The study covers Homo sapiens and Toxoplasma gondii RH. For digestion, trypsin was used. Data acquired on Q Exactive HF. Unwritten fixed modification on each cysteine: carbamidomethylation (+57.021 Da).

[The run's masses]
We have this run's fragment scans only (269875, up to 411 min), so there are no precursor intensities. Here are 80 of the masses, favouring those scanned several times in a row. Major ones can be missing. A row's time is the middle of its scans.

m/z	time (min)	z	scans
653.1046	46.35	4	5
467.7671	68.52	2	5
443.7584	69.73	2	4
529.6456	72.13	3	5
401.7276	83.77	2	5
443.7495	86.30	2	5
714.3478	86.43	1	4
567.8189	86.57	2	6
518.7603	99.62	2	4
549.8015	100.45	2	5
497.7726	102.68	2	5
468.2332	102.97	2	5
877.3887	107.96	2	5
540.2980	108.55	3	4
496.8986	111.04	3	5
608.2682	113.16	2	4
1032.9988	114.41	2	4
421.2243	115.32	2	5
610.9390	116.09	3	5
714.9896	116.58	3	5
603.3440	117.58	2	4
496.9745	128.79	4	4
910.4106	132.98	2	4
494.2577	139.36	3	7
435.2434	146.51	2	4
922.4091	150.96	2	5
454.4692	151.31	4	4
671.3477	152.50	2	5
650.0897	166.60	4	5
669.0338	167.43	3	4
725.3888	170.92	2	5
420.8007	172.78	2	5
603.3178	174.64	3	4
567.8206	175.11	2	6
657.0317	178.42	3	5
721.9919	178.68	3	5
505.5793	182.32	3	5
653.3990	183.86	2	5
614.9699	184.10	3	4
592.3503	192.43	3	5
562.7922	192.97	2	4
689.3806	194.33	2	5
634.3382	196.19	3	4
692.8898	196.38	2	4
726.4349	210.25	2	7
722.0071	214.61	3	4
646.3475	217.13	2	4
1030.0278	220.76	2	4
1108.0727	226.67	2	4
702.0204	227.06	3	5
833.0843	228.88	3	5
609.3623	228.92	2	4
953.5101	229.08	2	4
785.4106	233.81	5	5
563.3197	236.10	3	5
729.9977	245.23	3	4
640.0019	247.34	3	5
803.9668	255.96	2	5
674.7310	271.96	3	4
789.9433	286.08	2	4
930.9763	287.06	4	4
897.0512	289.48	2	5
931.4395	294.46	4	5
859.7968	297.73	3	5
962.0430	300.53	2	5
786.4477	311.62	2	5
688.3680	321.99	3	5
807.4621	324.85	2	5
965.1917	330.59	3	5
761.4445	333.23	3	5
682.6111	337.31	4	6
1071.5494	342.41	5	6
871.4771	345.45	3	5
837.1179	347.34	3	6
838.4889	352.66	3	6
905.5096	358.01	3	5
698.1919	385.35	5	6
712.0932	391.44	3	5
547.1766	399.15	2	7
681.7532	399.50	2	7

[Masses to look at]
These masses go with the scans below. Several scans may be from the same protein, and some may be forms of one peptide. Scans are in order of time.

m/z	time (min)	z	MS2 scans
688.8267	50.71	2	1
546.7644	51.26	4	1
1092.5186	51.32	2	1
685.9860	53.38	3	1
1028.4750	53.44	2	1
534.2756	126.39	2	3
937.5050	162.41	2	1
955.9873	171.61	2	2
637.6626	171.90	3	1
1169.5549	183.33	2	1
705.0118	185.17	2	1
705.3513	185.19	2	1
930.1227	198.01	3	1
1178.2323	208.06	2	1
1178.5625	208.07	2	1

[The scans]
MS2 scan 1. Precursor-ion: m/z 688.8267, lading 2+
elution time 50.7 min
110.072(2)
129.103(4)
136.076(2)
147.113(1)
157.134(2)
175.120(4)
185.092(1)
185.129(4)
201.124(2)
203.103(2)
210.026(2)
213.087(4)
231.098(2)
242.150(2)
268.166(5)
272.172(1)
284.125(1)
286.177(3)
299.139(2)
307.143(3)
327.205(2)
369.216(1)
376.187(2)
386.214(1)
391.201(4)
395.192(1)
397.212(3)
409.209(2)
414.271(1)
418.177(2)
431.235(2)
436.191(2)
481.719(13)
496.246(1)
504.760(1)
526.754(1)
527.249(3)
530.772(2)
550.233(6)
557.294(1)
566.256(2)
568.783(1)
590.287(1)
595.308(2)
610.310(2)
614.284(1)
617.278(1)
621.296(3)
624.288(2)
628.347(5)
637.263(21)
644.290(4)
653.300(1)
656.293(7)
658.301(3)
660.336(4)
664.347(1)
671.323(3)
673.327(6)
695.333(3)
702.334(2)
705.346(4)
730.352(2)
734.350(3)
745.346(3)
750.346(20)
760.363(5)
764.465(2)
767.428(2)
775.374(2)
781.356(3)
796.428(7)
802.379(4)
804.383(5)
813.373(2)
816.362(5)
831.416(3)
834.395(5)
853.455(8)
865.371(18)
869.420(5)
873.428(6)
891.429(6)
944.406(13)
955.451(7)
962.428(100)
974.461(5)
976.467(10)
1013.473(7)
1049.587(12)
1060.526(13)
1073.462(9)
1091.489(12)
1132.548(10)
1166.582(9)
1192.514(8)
What it could be: {"LATEPDISNECK": "99%"}
Source protein: SAG-related sequence SRS55A (TGRH88_049000, A0A7J6JWM8, Toxoplasma gondii)
Fragment assignments: 147.113 = y1; 307.143 = y2; 436.191 = y3; 550.233 = y4; 637.263 = y5; 750.346 = y6; 865.371 = y7; 962.428 = y8; 481.719 = y8^2+; 1192.514 = y10; 185.129 = b2; 286.177 = b3; 129.103 = y1-H2O; 418.177 = y3-H2O; 944.406 = y8-H2O; 1073.462 = y9-H2O; 268.166 = b3-H2O; 397.212 = b4-H2O; 157.134 = a2; 185.092 = internal PD-CO; 201.124 = internal IS; 203.103 = internal TE-CO; 213.087 = internal PD; 231.098 = internal TE; 527.249 = internal PDISN; 656.293 = internal PDISNE

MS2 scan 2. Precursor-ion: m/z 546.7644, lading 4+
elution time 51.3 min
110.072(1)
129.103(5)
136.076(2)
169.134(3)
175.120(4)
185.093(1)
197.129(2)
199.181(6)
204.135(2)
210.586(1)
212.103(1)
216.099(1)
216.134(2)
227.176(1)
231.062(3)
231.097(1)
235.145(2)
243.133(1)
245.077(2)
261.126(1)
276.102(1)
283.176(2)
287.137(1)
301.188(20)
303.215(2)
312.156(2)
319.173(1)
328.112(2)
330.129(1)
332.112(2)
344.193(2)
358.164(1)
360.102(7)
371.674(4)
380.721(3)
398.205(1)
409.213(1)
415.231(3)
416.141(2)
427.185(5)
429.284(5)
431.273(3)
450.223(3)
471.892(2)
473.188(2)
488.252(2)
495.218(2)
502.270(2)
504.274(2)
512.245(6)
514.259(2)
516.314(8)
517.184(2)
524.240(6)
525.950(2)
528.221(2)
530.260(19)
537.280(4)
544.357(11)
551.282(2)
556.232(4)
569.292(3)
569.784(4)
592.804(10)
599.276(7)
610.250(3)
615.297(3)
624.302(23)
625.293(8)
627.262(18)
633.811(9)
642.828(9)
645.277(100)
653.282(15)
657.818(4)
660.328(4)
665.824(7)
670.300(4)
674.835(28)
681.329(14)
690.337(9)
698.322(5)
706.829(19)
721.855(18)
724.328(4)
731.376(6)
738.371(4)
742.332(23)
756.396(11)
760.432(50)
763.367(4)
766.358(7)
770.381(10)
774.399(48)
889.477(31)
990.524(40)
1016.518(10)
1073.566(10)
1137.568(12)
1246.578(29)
What it could be: {"KTNADDPPVDDELEESKPGK": "99%"}
Source protein: SAG-related sequence SRS48K (TGVEG_207010, V4ZFX7, Toxoplasma gondii)
Fragment assignments: 204.135 = y2; 301.188 = y3; 429.284 = y4; 516.314 = y5; 774.399 = y7; 1016.518 = y9; 1246.578 = y11; 721.855 = y13^2+; 770.381 = y14^2+; 344.193 = b3; 415.231 = b4; 530.260 = b5; 645.277 = b6; 742.332 = b7; 371.674 = b7^2+; 129.103 = y1-H2O; 283.176 = y3-H2O; 756.396 = y7-H2O; 398.205 = b4-NH3; 512.245 = b5-H2O; 724.328 = b7-H2O; 169.134 = internal PV-CO; 197.129 = internal PV; 216.099 = internal TN; 216.134 = internal SK; 231.062 = internal DD; 243.133 = internal EL; 245.077 = internal DE; 287.137 = internal TNA; 312.156 = internal PVD; 328.112 = internal DDP; 330.129 = internal VDD; 358.164 = internal DEL; 360.102 = internal DDE; 416.141 = internal NADD; 427.185 = internal PVDD; 473.188 = internal DDEL; 524.240 = internal PPVDD; 653.282 = internal PPVDDE
Likely co-fragmented peptide: LLM(+15.99)QM(+15.99)TESELQKR (3+), giving 175.120 = y1; 227.176 = b2; 303.215 = y2; 431.273 = y3; 502.270 = b4; 544.357 = y4; 760.432 = y6; 889.477 = y7; 990.524 = y8

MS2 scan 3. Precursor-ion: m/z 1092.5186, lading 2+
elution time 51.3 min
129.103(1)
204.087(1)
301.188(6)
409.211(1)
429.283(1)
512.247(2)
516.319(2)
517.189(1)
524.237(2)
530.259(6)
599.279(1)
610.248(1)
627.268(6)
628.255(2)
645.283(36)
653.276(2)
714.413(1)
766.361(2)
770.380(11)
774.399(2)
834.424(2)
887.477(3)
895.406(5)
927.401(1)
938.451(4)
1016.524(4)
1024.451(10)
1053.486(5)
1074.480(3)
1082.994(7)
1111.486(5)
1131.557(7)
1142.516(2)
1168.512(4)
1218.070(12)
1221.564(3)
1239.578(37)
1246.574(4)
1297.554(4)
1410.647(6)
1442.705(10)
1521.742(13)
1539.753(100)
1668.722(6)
Same neutral mass as scan 2, in a different charge state and at about the same time. Shared peaks include scan 2's b6, y3, y4, y5, y7, y9, y11 and y14^2+.
What it could be: {"KTNADDPPVDDELEESKPGK": "99%"}
Source protein: SAG-related sequence SRS48K (TGVEG_207010, V4ZFX7, Toxoplasma gondii)
Fragment assignments: 301.188 = y3; 429.283 = y4; 516.319 = y5; 774.399 = y7; 887.477 = y8; 1016.524 = y9; 1131.557 = y10; 1246.574 = y11; 1442.705 = y13; 1539.753 = y14; 770.380 = y14^2+; 530.259 = b5; 645.283 = b6; 938.451 = b9; 1053.486 = b10; 1168.512 = b11; 1297.554 = b12; 1410.647 = b13; 1668.722 = b15; 129.103 = y1-H2O; 1521.742 = y14-H2O; 512.247 = b5-H2O; 627.268 = b6-H2O; 628.255 = b6-NH3; 409.211 = internal DPPV; 524.237 = internal PPVDD; 653.276 = internal PPVDDE

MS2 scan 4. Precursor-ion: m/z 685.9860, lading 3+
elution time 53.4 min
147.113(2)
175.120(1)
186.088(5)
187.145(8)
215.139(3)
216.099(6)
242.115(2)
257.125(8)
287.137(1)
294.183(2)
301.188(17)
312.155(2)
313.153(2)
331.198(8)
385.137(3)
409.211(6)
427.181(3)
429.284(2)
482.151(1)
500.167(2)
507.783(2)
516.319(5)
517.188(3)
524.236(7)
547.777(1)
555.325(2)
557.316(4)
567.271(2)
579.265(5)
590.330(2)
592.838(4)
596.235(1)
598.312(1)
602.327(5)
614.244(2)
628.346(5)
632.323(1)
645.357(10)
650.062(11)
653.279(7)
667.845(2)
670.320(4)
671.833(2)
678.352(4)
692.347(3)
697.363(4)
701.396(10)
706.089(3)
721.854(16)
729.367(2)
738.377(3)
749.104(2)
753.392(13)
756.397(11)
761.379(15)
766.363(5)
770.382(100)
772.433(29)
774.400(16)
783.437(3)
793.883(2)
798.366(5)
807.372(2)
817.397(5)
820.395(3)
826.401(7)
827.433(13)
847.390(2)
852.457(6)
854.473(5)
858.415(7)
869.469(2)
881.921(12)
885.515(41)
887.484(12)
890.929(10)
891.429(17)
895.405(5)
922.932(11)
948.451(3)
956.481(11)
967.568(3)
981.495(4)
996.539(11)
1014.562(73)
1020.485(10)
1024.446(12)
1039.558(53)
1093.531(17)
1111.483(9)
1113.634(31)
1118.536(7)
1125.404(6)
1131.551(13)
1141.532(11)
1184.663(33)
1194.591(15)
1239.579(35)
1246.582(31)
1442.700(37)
Compared with scan 3, the neutral mass is about 128.09 Da lighter. The peaks in common include scan 3's y4, y5, y7, y8, y10, y11, y13 and y14^2+. Moved by the same mass: that scan's b6 to 517.188 (b5 here).
What it could be: {"TNADDPPVDDELEESKPGK": "99%"}
Source protein: SAG-related sequence SRS48K (TGVEG_207010, V4ZFX7, Toxoplasma gondii)
Fragment assignments: 147.113 = y1; 301.188 = y3; 429.284 = y4; 516.319 = y5; 645.357 = y6; 774.400 = y7; 887.484 = y8; 1131.551 = y10; 1246.582 = y11; 1442.700 = y13; 721.854 = y13^2+; 770.382 = y14^2+; 216.099 = b2; 287.137 = b3; 517.188 = b5; 614.244 = b6; 756.397 = y7-H2O; 869.469 = y8-H2O; 761.379 = y14-H2O^2+; 385.137 = b4-NH3; 500.167 = b5-NH3; 596.235 = b6-H2O; 294.183 = internal PPV; 312.155 = internal PVD; 409.211 = internal DPPV; 427.181 = internal PVDD; 524.236 = internal PPVDD; 653.279 = internal PPVDDE

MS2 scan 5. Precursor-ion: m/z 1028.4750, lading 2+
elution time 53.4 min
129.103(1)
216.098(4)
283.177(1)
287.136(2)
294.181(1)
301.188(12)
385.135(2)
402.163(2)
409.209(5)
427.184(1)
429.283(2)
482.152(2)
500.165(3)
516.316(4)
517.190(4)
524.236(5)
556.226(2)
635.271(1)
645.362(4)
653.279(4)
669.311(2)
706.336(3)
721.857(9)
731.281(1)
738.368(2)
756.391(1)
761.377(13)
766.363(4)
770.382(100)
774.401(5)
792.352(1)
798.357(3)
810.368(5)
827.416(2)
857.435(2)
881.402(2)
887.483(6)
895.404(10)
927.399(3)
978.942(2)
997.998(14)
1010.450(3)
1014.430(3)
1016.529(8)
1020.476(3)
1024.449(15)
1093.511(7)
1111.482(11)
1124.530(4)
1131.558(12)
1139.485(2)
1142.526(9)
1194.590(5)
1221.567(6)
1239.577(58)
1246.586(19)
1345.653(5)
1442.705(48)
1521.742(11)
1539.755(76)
Same neutral mass as scan 4, in a different charge state and at about the same time. The peaks in common include scan 4's y6, y7, y8, y10, y11, y13, y13^2+ and y14^2+.
What it could be: {"TNADDPPVDDELEESKPGK": "99%"}
Source protein: SAG-related sequence SRS48K (TGVEG_207010, V4ZFX7, Toxoplasma gondii)
Fragment assignments: 301.188 = y3; 429.283 = y4; 516.316 = y5; 645.362 = y6; 774.401 = y7; 887.483 = y8; 1016.529 = y9; 1131.558 = y10; 1246.586 = y11; 1345.653 = y12; 1442.705 = y13; 721.857 = y13^2+; 1539.755 = y14; 770.382 = y14^2+; 216.098 = b2; 287.136 = b3; 402.163 = b4; 517.190 = b5; 810.368 = b8; 129.103 = y1-H2O; 283.177 = y3-H2O; 756.391 = y7-H2O; 1521.742 = y14-H2O; 761.377 = y14-H2O^2+; 385.135 = b4-NH3; 500.165 = b5-NH3; 792.352 = b8-H2O; 294.181 = internal PPV; 409.209 = internal DPPV; 427.184 = internal PVDD; 524.236 = internal PPVDD; 556.226 = internal PVDDE; 653.279 = internal PPVDDE; 669.311 = internal PVDDEL

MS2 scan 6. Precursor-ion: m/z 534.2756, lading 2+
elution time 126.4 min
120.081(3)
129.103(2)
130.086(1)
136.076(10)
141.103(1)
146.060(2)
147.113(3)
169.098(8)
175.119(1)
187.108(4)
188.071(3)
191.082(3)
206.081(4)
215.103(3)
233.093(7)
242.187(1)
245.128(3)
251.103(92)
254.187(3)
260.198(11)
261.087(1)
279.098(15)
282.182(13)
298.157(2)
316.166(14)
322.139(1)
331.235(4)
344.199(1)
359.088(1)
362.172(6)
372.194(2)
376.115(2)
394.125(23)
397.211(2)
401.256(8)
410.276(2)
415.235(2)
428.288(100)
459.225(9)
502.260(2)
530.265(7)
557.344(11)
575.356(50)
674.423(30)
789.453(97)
What it could be: {"DYDVFPAIK": "99%"}
Source protein: SAG-related sequence SRS48K (TGVEG_207010, V4ZFX7, Toxoplasma gondii)
Fragment assignments: 147.113 = y1; 260.198 = y2; 331.235 = y3; 428.288 = y4; 575.356 = y5; 674.423 = y6; 789.453 = y7; 279.098 = b2; 394.125 = b3; 129.103 = y1-H2O; 130.086 = y1-NH3; 242.187 = y2-H2O; 410.276 = y4-H2O; 261.087 = b2-H2O; 376.115 = b3-H2O; 251.103 = a2; 141.103 = internal PA-CO; 169.098 = internal PA; 187.108 = internal DV-CO; 215.103 = internal DV; 245.128 = internal FP; 282.182 = internal PAI; 316.166 = internal FPA; 344.199 = internal VFP; 362.172 = internal DVF; 415.235 = internal VFPA; 459.225 = internal DVFP; 120.081 = immonium F; 136.076 = immonium Y

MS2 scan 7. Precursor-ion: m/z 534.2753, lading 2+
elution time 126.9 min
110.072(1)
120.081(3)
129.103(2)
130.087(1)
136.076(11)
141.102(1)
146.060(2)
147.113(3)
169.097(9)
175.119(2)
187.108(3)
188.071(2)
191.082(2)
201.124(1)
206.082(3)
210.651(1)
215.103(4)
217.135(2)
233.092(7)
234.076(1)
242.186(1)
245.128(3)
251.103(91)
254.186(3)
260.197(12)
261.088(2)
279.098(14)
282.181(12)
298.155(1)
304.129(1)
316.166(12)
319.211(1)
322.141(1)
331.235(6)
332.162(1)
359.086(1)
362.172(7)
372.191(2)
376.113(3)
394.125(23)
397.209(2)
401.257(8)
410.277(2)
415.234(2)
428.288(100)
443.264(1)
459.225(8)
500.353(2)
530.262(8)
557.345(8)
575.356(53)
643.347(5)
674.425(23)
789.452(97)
The same precursor as scan 6. Shared peaks include that scan's b3, y1, y2, y3, y4, y5, y6 and y7.
What it could be: {"DYDVFPAIK": "99%"}
Source protein: SAG-related sequence SRS48K (TGVEG_207010, V4ZFX7, Toxoplasma gondii)
Fragment assignments: 147.113 = y1; 260.197 = y2; 331.235 = y3; 428.288 = y4; 575.356 = y5; 674.425 = y6; 789.452 = y7; 279.098 = b2; 394.125 = b3; 129.103 = y1-H2O; 130.087 = y1-NH3; 242.186 = y2-H2O; 410.277 = y4-H2O; 261.088 = b2-H2O; 376.113 = b3-H2O; 251.103 = a2; 141.102 = internal PA-CO; 169.097 = internal PA; 187.108 = internal DV-CO; 215.103 = internal DV; 217.135 = internal FP-CO; 245.128 = internal FP; 282.181 = internal PAI; 316.166 = internal FPA; 362.172 = internal DVF; 415.234 = internal VFPA; 459.225 = internal DVFP; 120.081 = immonium F; 136.076 = immonium Y

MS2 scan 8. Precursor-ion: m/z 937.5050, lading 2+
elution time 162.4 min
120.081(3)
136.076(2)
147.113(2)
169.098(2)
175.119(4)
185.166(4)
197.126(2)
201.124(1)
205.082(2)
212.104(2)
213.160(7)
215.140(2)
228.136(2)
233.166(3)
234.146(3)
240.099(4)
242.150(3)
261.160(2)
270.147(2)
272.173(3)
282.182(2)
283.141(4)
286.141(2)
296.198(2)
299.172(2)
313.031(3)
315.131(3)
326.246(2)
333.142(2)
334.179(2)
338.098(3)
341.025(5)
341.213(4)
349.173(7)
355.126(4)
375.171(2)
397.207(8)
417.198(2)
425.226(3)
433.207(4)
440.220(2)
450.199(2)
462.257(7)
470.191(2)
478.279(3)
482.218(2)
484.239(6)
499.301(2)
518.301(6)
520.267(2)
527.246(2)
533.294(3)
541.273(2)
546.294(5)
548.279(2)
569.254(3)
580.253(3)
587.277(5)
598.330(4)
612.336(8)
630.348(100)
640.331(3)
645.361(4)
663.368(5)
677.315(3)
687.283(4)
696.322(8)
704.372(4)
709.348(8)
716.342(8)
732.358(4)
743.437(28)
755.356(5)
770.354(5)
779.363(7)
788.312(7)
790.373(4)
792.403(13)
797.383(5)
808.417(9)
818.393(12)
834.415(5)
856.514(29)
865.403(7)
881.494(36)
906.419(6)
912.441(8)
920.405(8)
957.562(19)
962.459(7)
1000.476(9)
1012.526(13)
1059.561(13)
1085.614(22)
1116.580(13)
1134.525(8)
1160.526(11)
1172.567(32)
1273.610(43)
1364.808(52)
What it could be: {"IVLTCSDGATILPAIDSK": "99%"}
Source protein: SAG-related sequence SRS55A (TGRH88_049000, A0A7J6JWM8, Toxoplasma gondii)
Fragment assignments: 147.113 = y1; 234.146 = y2; 349.173 = y3; 462.257 = y4; 533.294 = y5; 630.348 = y6; 743.437 = y7; 856.514 = y8; 957.562 = y9; 1085.614 = y11; 213.160 = b2; 326.246 = b3; 612.336 = y6-H2O; 1000.476 = b10-H2O; 185.166 = a2; 282.182 = internal LPA; 375.171 = internal LTC; 397.207 = internal PAID; 484.239 = internal PAIDS

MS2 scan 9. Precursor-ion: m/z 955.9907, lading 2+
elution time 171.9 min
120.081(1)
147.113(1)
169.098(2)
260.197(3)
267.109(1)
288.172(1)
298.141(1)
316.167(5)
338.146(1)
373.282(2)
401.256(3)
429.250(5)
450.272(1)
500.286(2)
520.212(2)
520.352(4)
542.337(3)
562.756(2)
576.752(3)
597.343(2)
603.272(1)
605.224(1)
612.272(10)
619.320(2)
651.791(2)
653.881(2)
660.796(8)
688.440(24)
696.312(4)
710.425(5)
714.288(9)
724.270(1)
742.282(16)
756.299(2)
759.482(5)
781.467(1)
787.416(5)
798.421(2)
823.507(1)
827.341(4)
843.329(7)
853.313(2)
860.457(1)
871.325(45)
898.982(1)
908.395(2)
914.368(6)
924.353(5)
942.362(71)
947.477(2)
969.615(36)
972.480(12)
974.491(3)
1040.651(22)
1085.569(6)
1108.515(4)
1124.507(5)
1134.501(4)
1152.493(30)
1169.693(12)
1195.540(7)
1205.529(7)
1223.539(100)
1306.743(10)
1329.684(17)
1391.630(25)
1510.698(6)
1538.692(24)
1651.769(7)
What it could be: {"DSLCEHEAPLAPAFIIK": "99%"}
Source protein: SAG-related sequence SRS48K (TGVEG_207010, V4ZFX7, Toxoplasma gondii)
Fragment assignments: 147.113 = y1; 260.197 = y2; 373.282 = y3; 520.352 = y4; 688.440 = y6; 759.482 = y7; 969.615 = y9; 1040.651 = y10; 1169.693 = y11; 1306.743 = y12; 653.881 = y12^2+; 798.421 = y14^2+; 605.224 = b5; 742.282 = b6; 871.325 = b7; 942.362 = b8; 520.212 = b9^2+; 1152.493 = b10; 576.752 = b10^2+; 1223.539 = b11; 612.272 = b11^2+; 660.796 = b12^2+; 1391.630 = b13; 696.312 = b13^2+; 1538.692 = b14; 1651.769 = b15; 298.141 = b3-H2O; 724.270 = b6-H2O; 853.313 = b7-H2O; 924.353 = b8-H2O; 1134.501 = b10-H2O; 1205.529 = b11-H2O; 603.272 = b11-H2O^2+; 651.791 = b12-H2O^2+; 714.288 = a6; 843.329 = a7; 914.368 = a8; 1124.507 = a10; 1195.540 = a11; 1510.698 = a14; 947.477 = precursor-NH3^2+; 169.098 = internal AP; 267.109 = internal EH; 316.167 = internal PAF; 338.146 = internal HEA; 429.250 = internal PAFI; 450.272 = internal PLAPA; 542.337 = internal PAFII; 597.343 = internal PLAPAF; 120.081 = immonium F

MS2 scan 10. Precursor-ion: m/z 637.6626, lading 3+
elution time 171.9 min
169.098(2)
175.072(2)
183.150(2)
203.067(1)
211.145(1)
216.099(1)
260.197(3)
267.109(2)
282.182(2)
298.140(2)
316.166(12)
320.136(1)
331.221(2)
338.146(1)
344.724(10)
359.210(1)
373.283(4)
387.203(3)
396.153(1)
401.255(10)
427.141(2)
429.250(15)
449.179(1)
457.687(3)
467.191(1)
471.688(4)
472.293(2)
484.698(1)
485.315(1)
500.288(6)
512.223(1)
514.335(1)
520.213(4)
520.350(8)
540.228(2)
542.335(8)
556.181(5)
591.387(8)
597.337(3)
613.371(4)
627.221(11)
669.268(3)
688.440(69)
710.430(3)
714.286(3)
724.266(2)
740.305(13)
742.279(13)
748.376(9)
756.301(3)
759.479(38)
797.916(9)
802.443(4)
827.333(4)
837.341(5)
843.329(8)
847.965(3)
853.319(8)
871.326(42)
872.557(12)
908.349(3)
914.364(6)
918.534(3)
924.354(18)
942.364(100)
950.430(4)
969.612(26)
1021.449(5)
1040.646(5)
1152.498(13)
Same neutral mass as scan 9, in a different charge state and at about the same time. Shared peaks include scan 9's b10, y2, y3, y4, y6, y7, y9 and y10.
What it could be: {"DSLCEHEAPLAPAFIIK": "99%"}
Source protein: SAG-related sequence SRS48K (TGVEG_207010, V4ZFX7, Toxoplasma gondii)
Fragment assignments: 260.197 = y2; 373.283 = y3; 520.350 = y4; 591.387 = y5; 688.440 = y6; 344.724 = y6^2+; 759.479 = y7; 872.557 = y8; 969.612 = y9; 485.315 = y9^2+; 1040.646 = y10; 203.067 = b2; 742.279 = b6; 871.326 = b7; 942.364 = b8; 471.688 = b8^2+; 520.213 = b9^2+; 1152.498 = b10; 298.140 = b3-H2O; 724.266 = b6-H2O; 853.319 = b7-H2O; 924.354 = b8-H2O; 175.072 = a2; 714.286 = a6; 843.329 = a7; 914.364 = a8; 169.098 = internal AP; 183.150 = internal PL-CO; 211.145 = internal PL; 267.109 = internal EH; 282.182 = internal APL; 316.166 = internal PAF; 320.136 = internal HEA-H2O; 338.146 = internal HEA; 387.203 = internal APAF; 396.153 = internal EHE; 427.141 = internal CEH; 429.250 = internal PAFI; 467.191 = internal EHEA; 540.228 = internal LCEH; 542.335 = internal PAFII; 556.181 = internal CEHE; 597.337 = internal PLAPAF

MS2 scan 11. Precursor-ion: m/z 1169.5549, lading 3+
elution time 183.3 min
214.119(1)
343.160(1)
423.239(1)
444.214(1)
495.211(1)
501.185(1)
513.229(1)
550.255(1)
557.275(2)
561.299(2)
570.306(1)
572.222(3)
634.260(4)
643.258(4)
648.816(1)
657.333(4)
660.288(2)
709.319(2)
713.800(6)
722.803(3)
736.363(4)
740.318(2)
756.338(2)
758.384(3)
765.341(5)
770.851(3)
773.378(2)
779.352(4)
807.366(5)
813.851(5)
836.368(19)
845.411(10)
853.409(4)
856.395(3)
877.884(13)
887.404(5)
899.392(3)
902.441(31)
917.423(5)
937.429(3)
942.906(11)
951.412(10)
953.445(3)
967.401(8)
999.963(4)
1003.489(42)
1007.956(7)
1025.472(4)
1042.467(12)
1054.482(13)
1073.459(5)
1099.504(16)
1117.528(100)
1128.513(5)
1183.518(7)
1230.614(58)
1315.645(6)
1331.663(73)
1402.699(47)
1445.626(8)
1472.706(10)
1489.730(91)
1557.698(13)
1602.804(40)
What it could be: {"AAAETSEKEHECTLNTELSATLNTGSTSFTFR with an M+3 precursor": "99%"}
Source protein: SAG-related sequence SRS48K (TGVEG_207010, V4ZFX7, Toxoplasma gondii)
Fragment assignments: 423.239 = y3; 570.306 = y4; 657.333 = y5; 758.384 = y6; 845.411 = y7; 902.441 = y8; 1003.489 = y9; 1117.528 = y10; 1230.614 = y11; 1331.663 = y12; 1402.699 = y13; 1489.730 = y14; 1602.804 = y15; 214.119 = b3; 343.160 = b4; 444.214 = b5; 660.288 = b7; 917.423 = b9; 1054.482 = b10; 1183.518 = b11; 722.803 = b13^2+; 1557.698 = b14; 779.352 = b14^2+; 836.368 = b15^2+; 951.412 = b17^2+; 1007.956 = b18^2+; 1099.504 = y10-H2O; 550.255 = y10-H2O^2+; 1472.706 = y14-NH3; 736.363 = y14-H2O^2+; 513.229 = b6-H2O; 713.800 = b13-H2O^2+; 877.884 = b16-H2O^2+; 942.906 = b17-NH3^2+; 1042.467 = b19-H2O^2+; 1128.513 = b21-H2O^2+

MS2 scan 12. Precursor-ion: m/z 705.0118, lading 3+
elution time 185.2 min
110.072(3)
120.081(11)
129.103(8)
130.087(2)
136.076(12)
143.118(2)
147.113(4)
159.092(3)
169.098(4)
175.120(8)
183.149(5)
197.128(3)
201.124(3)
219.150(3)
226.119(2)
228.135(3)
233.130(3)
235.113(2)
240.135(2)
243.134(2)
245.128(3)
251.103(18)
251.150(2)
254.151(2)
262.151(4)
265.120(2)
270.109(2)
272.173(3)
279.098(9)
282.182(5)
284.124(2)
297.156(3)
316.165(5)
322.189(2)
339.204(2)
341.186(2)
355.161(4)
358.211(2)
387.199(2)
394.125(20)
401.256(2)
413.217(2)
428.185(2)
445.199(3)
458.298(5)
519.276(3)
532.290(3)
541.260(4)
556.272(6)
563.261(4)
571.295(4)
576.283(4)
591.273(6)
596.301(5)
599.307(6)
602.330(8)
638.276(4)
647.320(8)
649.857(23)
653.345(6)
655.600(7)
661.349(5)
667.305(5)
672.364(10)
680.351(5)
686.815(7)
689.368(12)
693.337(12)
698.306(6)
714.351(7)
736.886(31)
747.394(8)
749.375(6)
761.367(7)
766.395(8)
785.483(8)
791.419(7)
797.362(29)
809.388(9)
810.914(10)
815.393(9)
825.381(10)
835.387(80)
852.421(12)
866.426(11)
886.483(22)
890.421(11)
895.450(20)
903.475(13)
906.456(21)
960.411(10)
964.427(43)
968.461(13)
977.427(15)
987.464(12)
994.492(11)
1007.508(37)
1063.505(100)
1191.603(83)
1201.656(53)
What it could be: {"DYDVFPAIKVEPQQFCR with an M+1 precursor": "99%"}
Source protein: SAG-related sequence SRS48K (TGVEG_207010, V4ZFX7, Toxoplasma gondii)
Fragment assignments: 175.120 = y1; 835.387 = y6; 964.427 = y7; 1063.505 = y8; 1191.603 = y9; 596.301 = y9^2+; 736.886 = y12^2+; 279.098 = b2; 394.125 = b3; 251.103 = a2; 282.182 = internal PAI; 316.165 = internal FPA; 355.161 = internal EPQ; 120.081 = immonium F; 136.076 = immonium Y

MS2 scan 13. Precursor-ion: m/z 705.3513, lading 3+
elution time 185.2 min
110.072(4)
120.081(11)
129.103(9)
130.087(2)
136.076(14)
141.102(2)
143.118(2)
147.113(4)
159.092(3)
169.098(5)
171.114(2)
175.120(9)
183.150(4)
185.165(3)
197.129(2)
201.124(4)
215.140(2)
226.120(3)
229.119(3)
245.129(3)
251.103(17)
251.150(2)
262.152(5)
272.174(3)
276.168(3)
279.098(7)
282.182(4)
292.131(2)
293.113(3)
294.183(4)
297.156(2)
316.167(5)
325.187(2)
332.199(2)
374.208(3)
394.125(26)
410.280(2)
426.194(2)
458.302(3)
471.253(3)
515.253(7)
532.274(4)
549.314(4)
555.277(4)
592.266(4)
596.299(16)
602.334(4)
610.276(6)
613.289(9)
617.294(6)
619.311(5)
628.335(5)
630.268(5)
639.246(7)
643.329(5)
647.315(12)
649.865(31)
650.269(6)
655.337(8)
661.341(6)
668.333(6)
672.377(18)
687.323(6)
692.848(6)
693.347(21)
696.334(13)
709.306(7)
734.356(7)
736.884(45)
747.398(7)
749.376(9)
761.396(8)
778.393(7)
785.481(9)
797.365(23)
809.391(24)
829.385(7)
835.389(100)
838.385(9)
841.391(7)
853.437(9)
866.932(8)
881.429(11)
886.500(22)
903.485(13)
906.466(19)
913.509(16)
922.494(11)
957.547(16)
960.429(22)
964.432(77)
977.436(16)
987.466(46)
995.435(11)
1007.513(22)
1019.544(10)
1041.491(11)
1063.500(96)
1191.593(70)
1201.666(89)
What it could be: {"DYDVFPAIKVEPQQFCR with an M+2 precursor": "99%"}
Source protein: SAG-related sequence SRS48K (TGVEG_207010, V4ZFX7, Toxoplasma gondii)
Fragment assignments: 175.120 = y1; 610.276 = y4; 835.389 = y6; 964.432 = y7; 1063.500 = y8; 1191.593 = y9; 596.299 = y9^2+; 736.884 = y12^2+; 279.098 = b2; 394.125 = b3; 592.266 = y4-H2O; 251.103 = a2; 282.182 = internal PAI; 316.167 = internal FPA; 410.280 = internal PAIK; 120.081 = immonium F; 136.076 = immonium Y

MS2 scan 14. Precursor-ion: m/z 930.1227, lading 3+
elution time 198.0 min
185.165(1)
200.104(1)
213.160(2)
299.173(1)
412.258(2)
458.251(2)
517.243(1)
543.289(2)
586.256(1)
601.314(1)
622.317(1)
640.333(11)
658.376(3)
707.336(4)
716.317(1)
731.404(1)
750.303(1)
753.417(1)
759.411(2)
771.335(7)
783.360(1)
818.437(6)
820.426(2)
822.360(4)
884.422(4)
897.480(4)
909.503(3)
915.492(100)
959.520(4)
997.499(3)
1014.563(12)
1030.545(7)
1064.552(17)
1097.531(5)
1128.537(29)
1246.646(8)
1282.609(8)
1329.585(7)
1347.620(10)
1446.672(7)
What it could be: {"GNTCNDEADKVNLTELVPSASLVEGR": "60%"}
Source protein: SAG-related sequence SRS55A (TGRH88_049000, A0A7J6JWM8, Toxoplasma gondii), if the peptide is right
Fragment assignments: 731.404 = y7; 818.437 = y8; 915.492 = y9; 458.251 = y9^2+; 1014.563 = y10; 716.317 = b13^2+; 897.480 = y9-H2O; 822.360 = b15-H2O^2+; 185.165 = internal LV-CO; 213.160 = internal LV

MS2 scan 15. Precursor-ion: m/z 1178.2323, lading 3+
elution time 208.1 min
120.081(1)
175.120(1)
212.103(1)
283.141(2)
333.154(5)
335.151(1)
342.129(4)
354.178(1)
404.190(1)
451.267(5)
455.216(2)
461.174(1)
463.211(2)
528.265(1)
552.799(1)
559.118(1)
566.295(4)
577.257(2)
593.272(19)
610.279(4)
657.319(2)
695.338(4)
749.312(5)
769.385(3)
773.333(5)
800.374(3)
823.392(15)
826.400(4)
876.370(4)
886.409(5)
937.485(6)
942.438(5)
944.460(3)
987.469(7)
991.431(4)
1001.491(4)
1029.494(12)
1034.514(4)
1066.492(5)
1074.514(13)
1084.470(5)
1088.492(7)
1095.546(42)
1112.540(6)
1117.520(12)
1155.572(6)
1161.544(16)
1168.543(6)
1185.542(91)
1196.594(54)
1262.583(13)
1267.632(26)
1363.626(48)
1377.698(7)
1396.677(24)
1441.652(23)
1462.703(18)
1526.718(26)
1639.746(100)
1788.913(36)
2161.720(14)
What it could be: {"GSEGKEELSTVYTITM(+15.99)AQQVTTSSTLYFQCR with an M+1 precursor": "90%"}
Source protein: SAG-related sequence SRS48K (TGVEG_207010, V4ZFX7, Toxoplasma gondii)
Fragment assignments: 175.120 = y1; 335.151 = y2; 463.211 = y3; 610.279 = y4; 773.333 = y5; 886.409 = y6; 987.469 = y7; 1074.514 = y8; 1161.544 = y9; 1262.583 = y10; 1363.626 = y11; 1462.703 = y12; 1117.520 = b11; 1526.718 = b28-NH3^2+; 120.081 = immonium F

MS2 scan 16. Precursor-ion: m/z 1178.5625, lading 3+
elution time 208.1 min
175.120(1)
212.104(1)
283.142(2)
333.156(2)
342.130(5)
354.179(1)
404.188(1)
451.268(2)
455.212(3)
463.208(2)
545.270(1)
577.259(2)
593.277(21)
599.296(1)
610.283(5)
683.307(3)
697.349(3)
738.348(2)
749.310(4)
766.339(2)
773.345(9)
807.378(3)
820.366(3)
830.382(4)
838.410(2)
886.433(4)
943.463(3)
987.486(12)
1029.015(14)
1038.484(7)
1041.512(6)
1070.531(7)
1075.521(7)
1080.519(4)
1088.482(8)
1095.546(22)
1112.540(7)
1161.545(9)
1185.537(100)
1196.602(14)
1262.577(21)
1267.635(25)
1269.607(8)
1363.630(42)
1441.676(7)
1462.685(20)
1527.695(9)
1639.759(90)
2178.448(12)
What it could be: {"GSEGKEELSTVYTITM(+15.99)AQQVTTSSTLYFQCR with an M+2 precursor": "85%"}
Source protein: SAG-related sequence SRS48K (TGVEG_207010, V4ZFX7, Toxoplasma gondii)
Fragment assignments: 175.120 = y1; 463.208 = y3; 610.283 = y4; 773.345 = y5; 886.433 = y6; 987.486 = y7; 1161.545 = y9; 1262.577 = y10; 1363.630 = y11; 1462.685 = y12; 830.382 = b8

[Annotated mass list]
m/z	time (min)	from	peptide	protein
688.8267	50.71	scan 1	LATEPDISNECK	SAG-related sequence SRS55A (A0A7J6JWM8)
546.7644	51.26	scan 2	KTNADDPPVDDELEESKPGK	SAG-related sequence SRS48K (V4ZFX7)
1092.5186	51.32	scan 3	KTNADDPPVDDELEESKPGK	SAG-related sequence SRS48K (V4ZFX7)
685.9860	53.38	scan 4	TNADDPPVDDELEESKPGK	SAG-related sequence SRS48K (V4ZFX7)
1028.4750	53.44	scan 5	TNADDPPVDDELEESKPGK	SAG-related sequence SRS48K (V4ZFX7)
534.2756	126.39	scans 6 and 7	DYDVFPAIK	SAG-related sequence SRS48K (V4ZFX7)
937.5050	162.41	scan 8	IVLTCSDGATILPAIDSK	SAG-related sequence SRS55A (A0A7J6JWM8)
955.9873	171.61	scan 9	DSLCEHEAPLAPAFIIK	SAG-related sequence SRS48K (V4ZFX7)
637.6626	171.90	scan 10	DSLCEHEAPLAPAFIIK	SAG-related sequence SRS48K (V4ZFX7)
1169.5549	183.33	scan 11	AAAETSEKEHECTLNTELSATLNTGSTSFTFR with an M+3 precursor	SAG-related sequence SRS48K (V4ZFX7)
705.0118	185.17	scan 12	DYDVFPAIKVEPQQFCR with an M+1 precursor	SAG-related sequence SRS48K (V4ZFX7)
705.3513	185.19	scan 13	DYDVFPAIKVEPQQFCR with an M+2 precursor	SAG-related sequence SRS48K (V4ZFX7)
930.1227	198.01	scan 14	GNTCNDEADKVNLTELVPSASLVEGR (uncertain)	SAG-related sequence SRS55A (A0A7J6JWM8), if the peptide is right
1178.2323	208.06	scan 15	GSEGKEELSTVYTITM(+15.99)AQQVTTSSTLYFQCR with an M+1 precursor	SAG-related sequence SRS48K (V4ZFX7)
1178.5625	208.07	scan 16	GSEGKEELSTVYTITM(+15.99)AQQVTTSSTLYFQCR with an M+2 precursor	SAG-related sequence SRS48K (V4ZFX7)

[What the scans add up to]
- Scans 1 and 8: 2 peptides of SAG-related sequence SRS55A (TGRH88_049000, A0A7J6JWM8, Toxoplasma gondii). These scans cover residues 56-73 and 283-294 of its 375 residues. Scan 14 may belong here too.
- Scans 2, 3, 4, 5, 6, 7, 9, 10, 11, 12, 13, 15 and 16: 7 peptides of SAG-related sequence SRS48K (TGVEG_207010, V4ZFX7, Toxoplasma gondii). These scans cover residues 74-107, 123-173 and 192-223 of its 365 residues.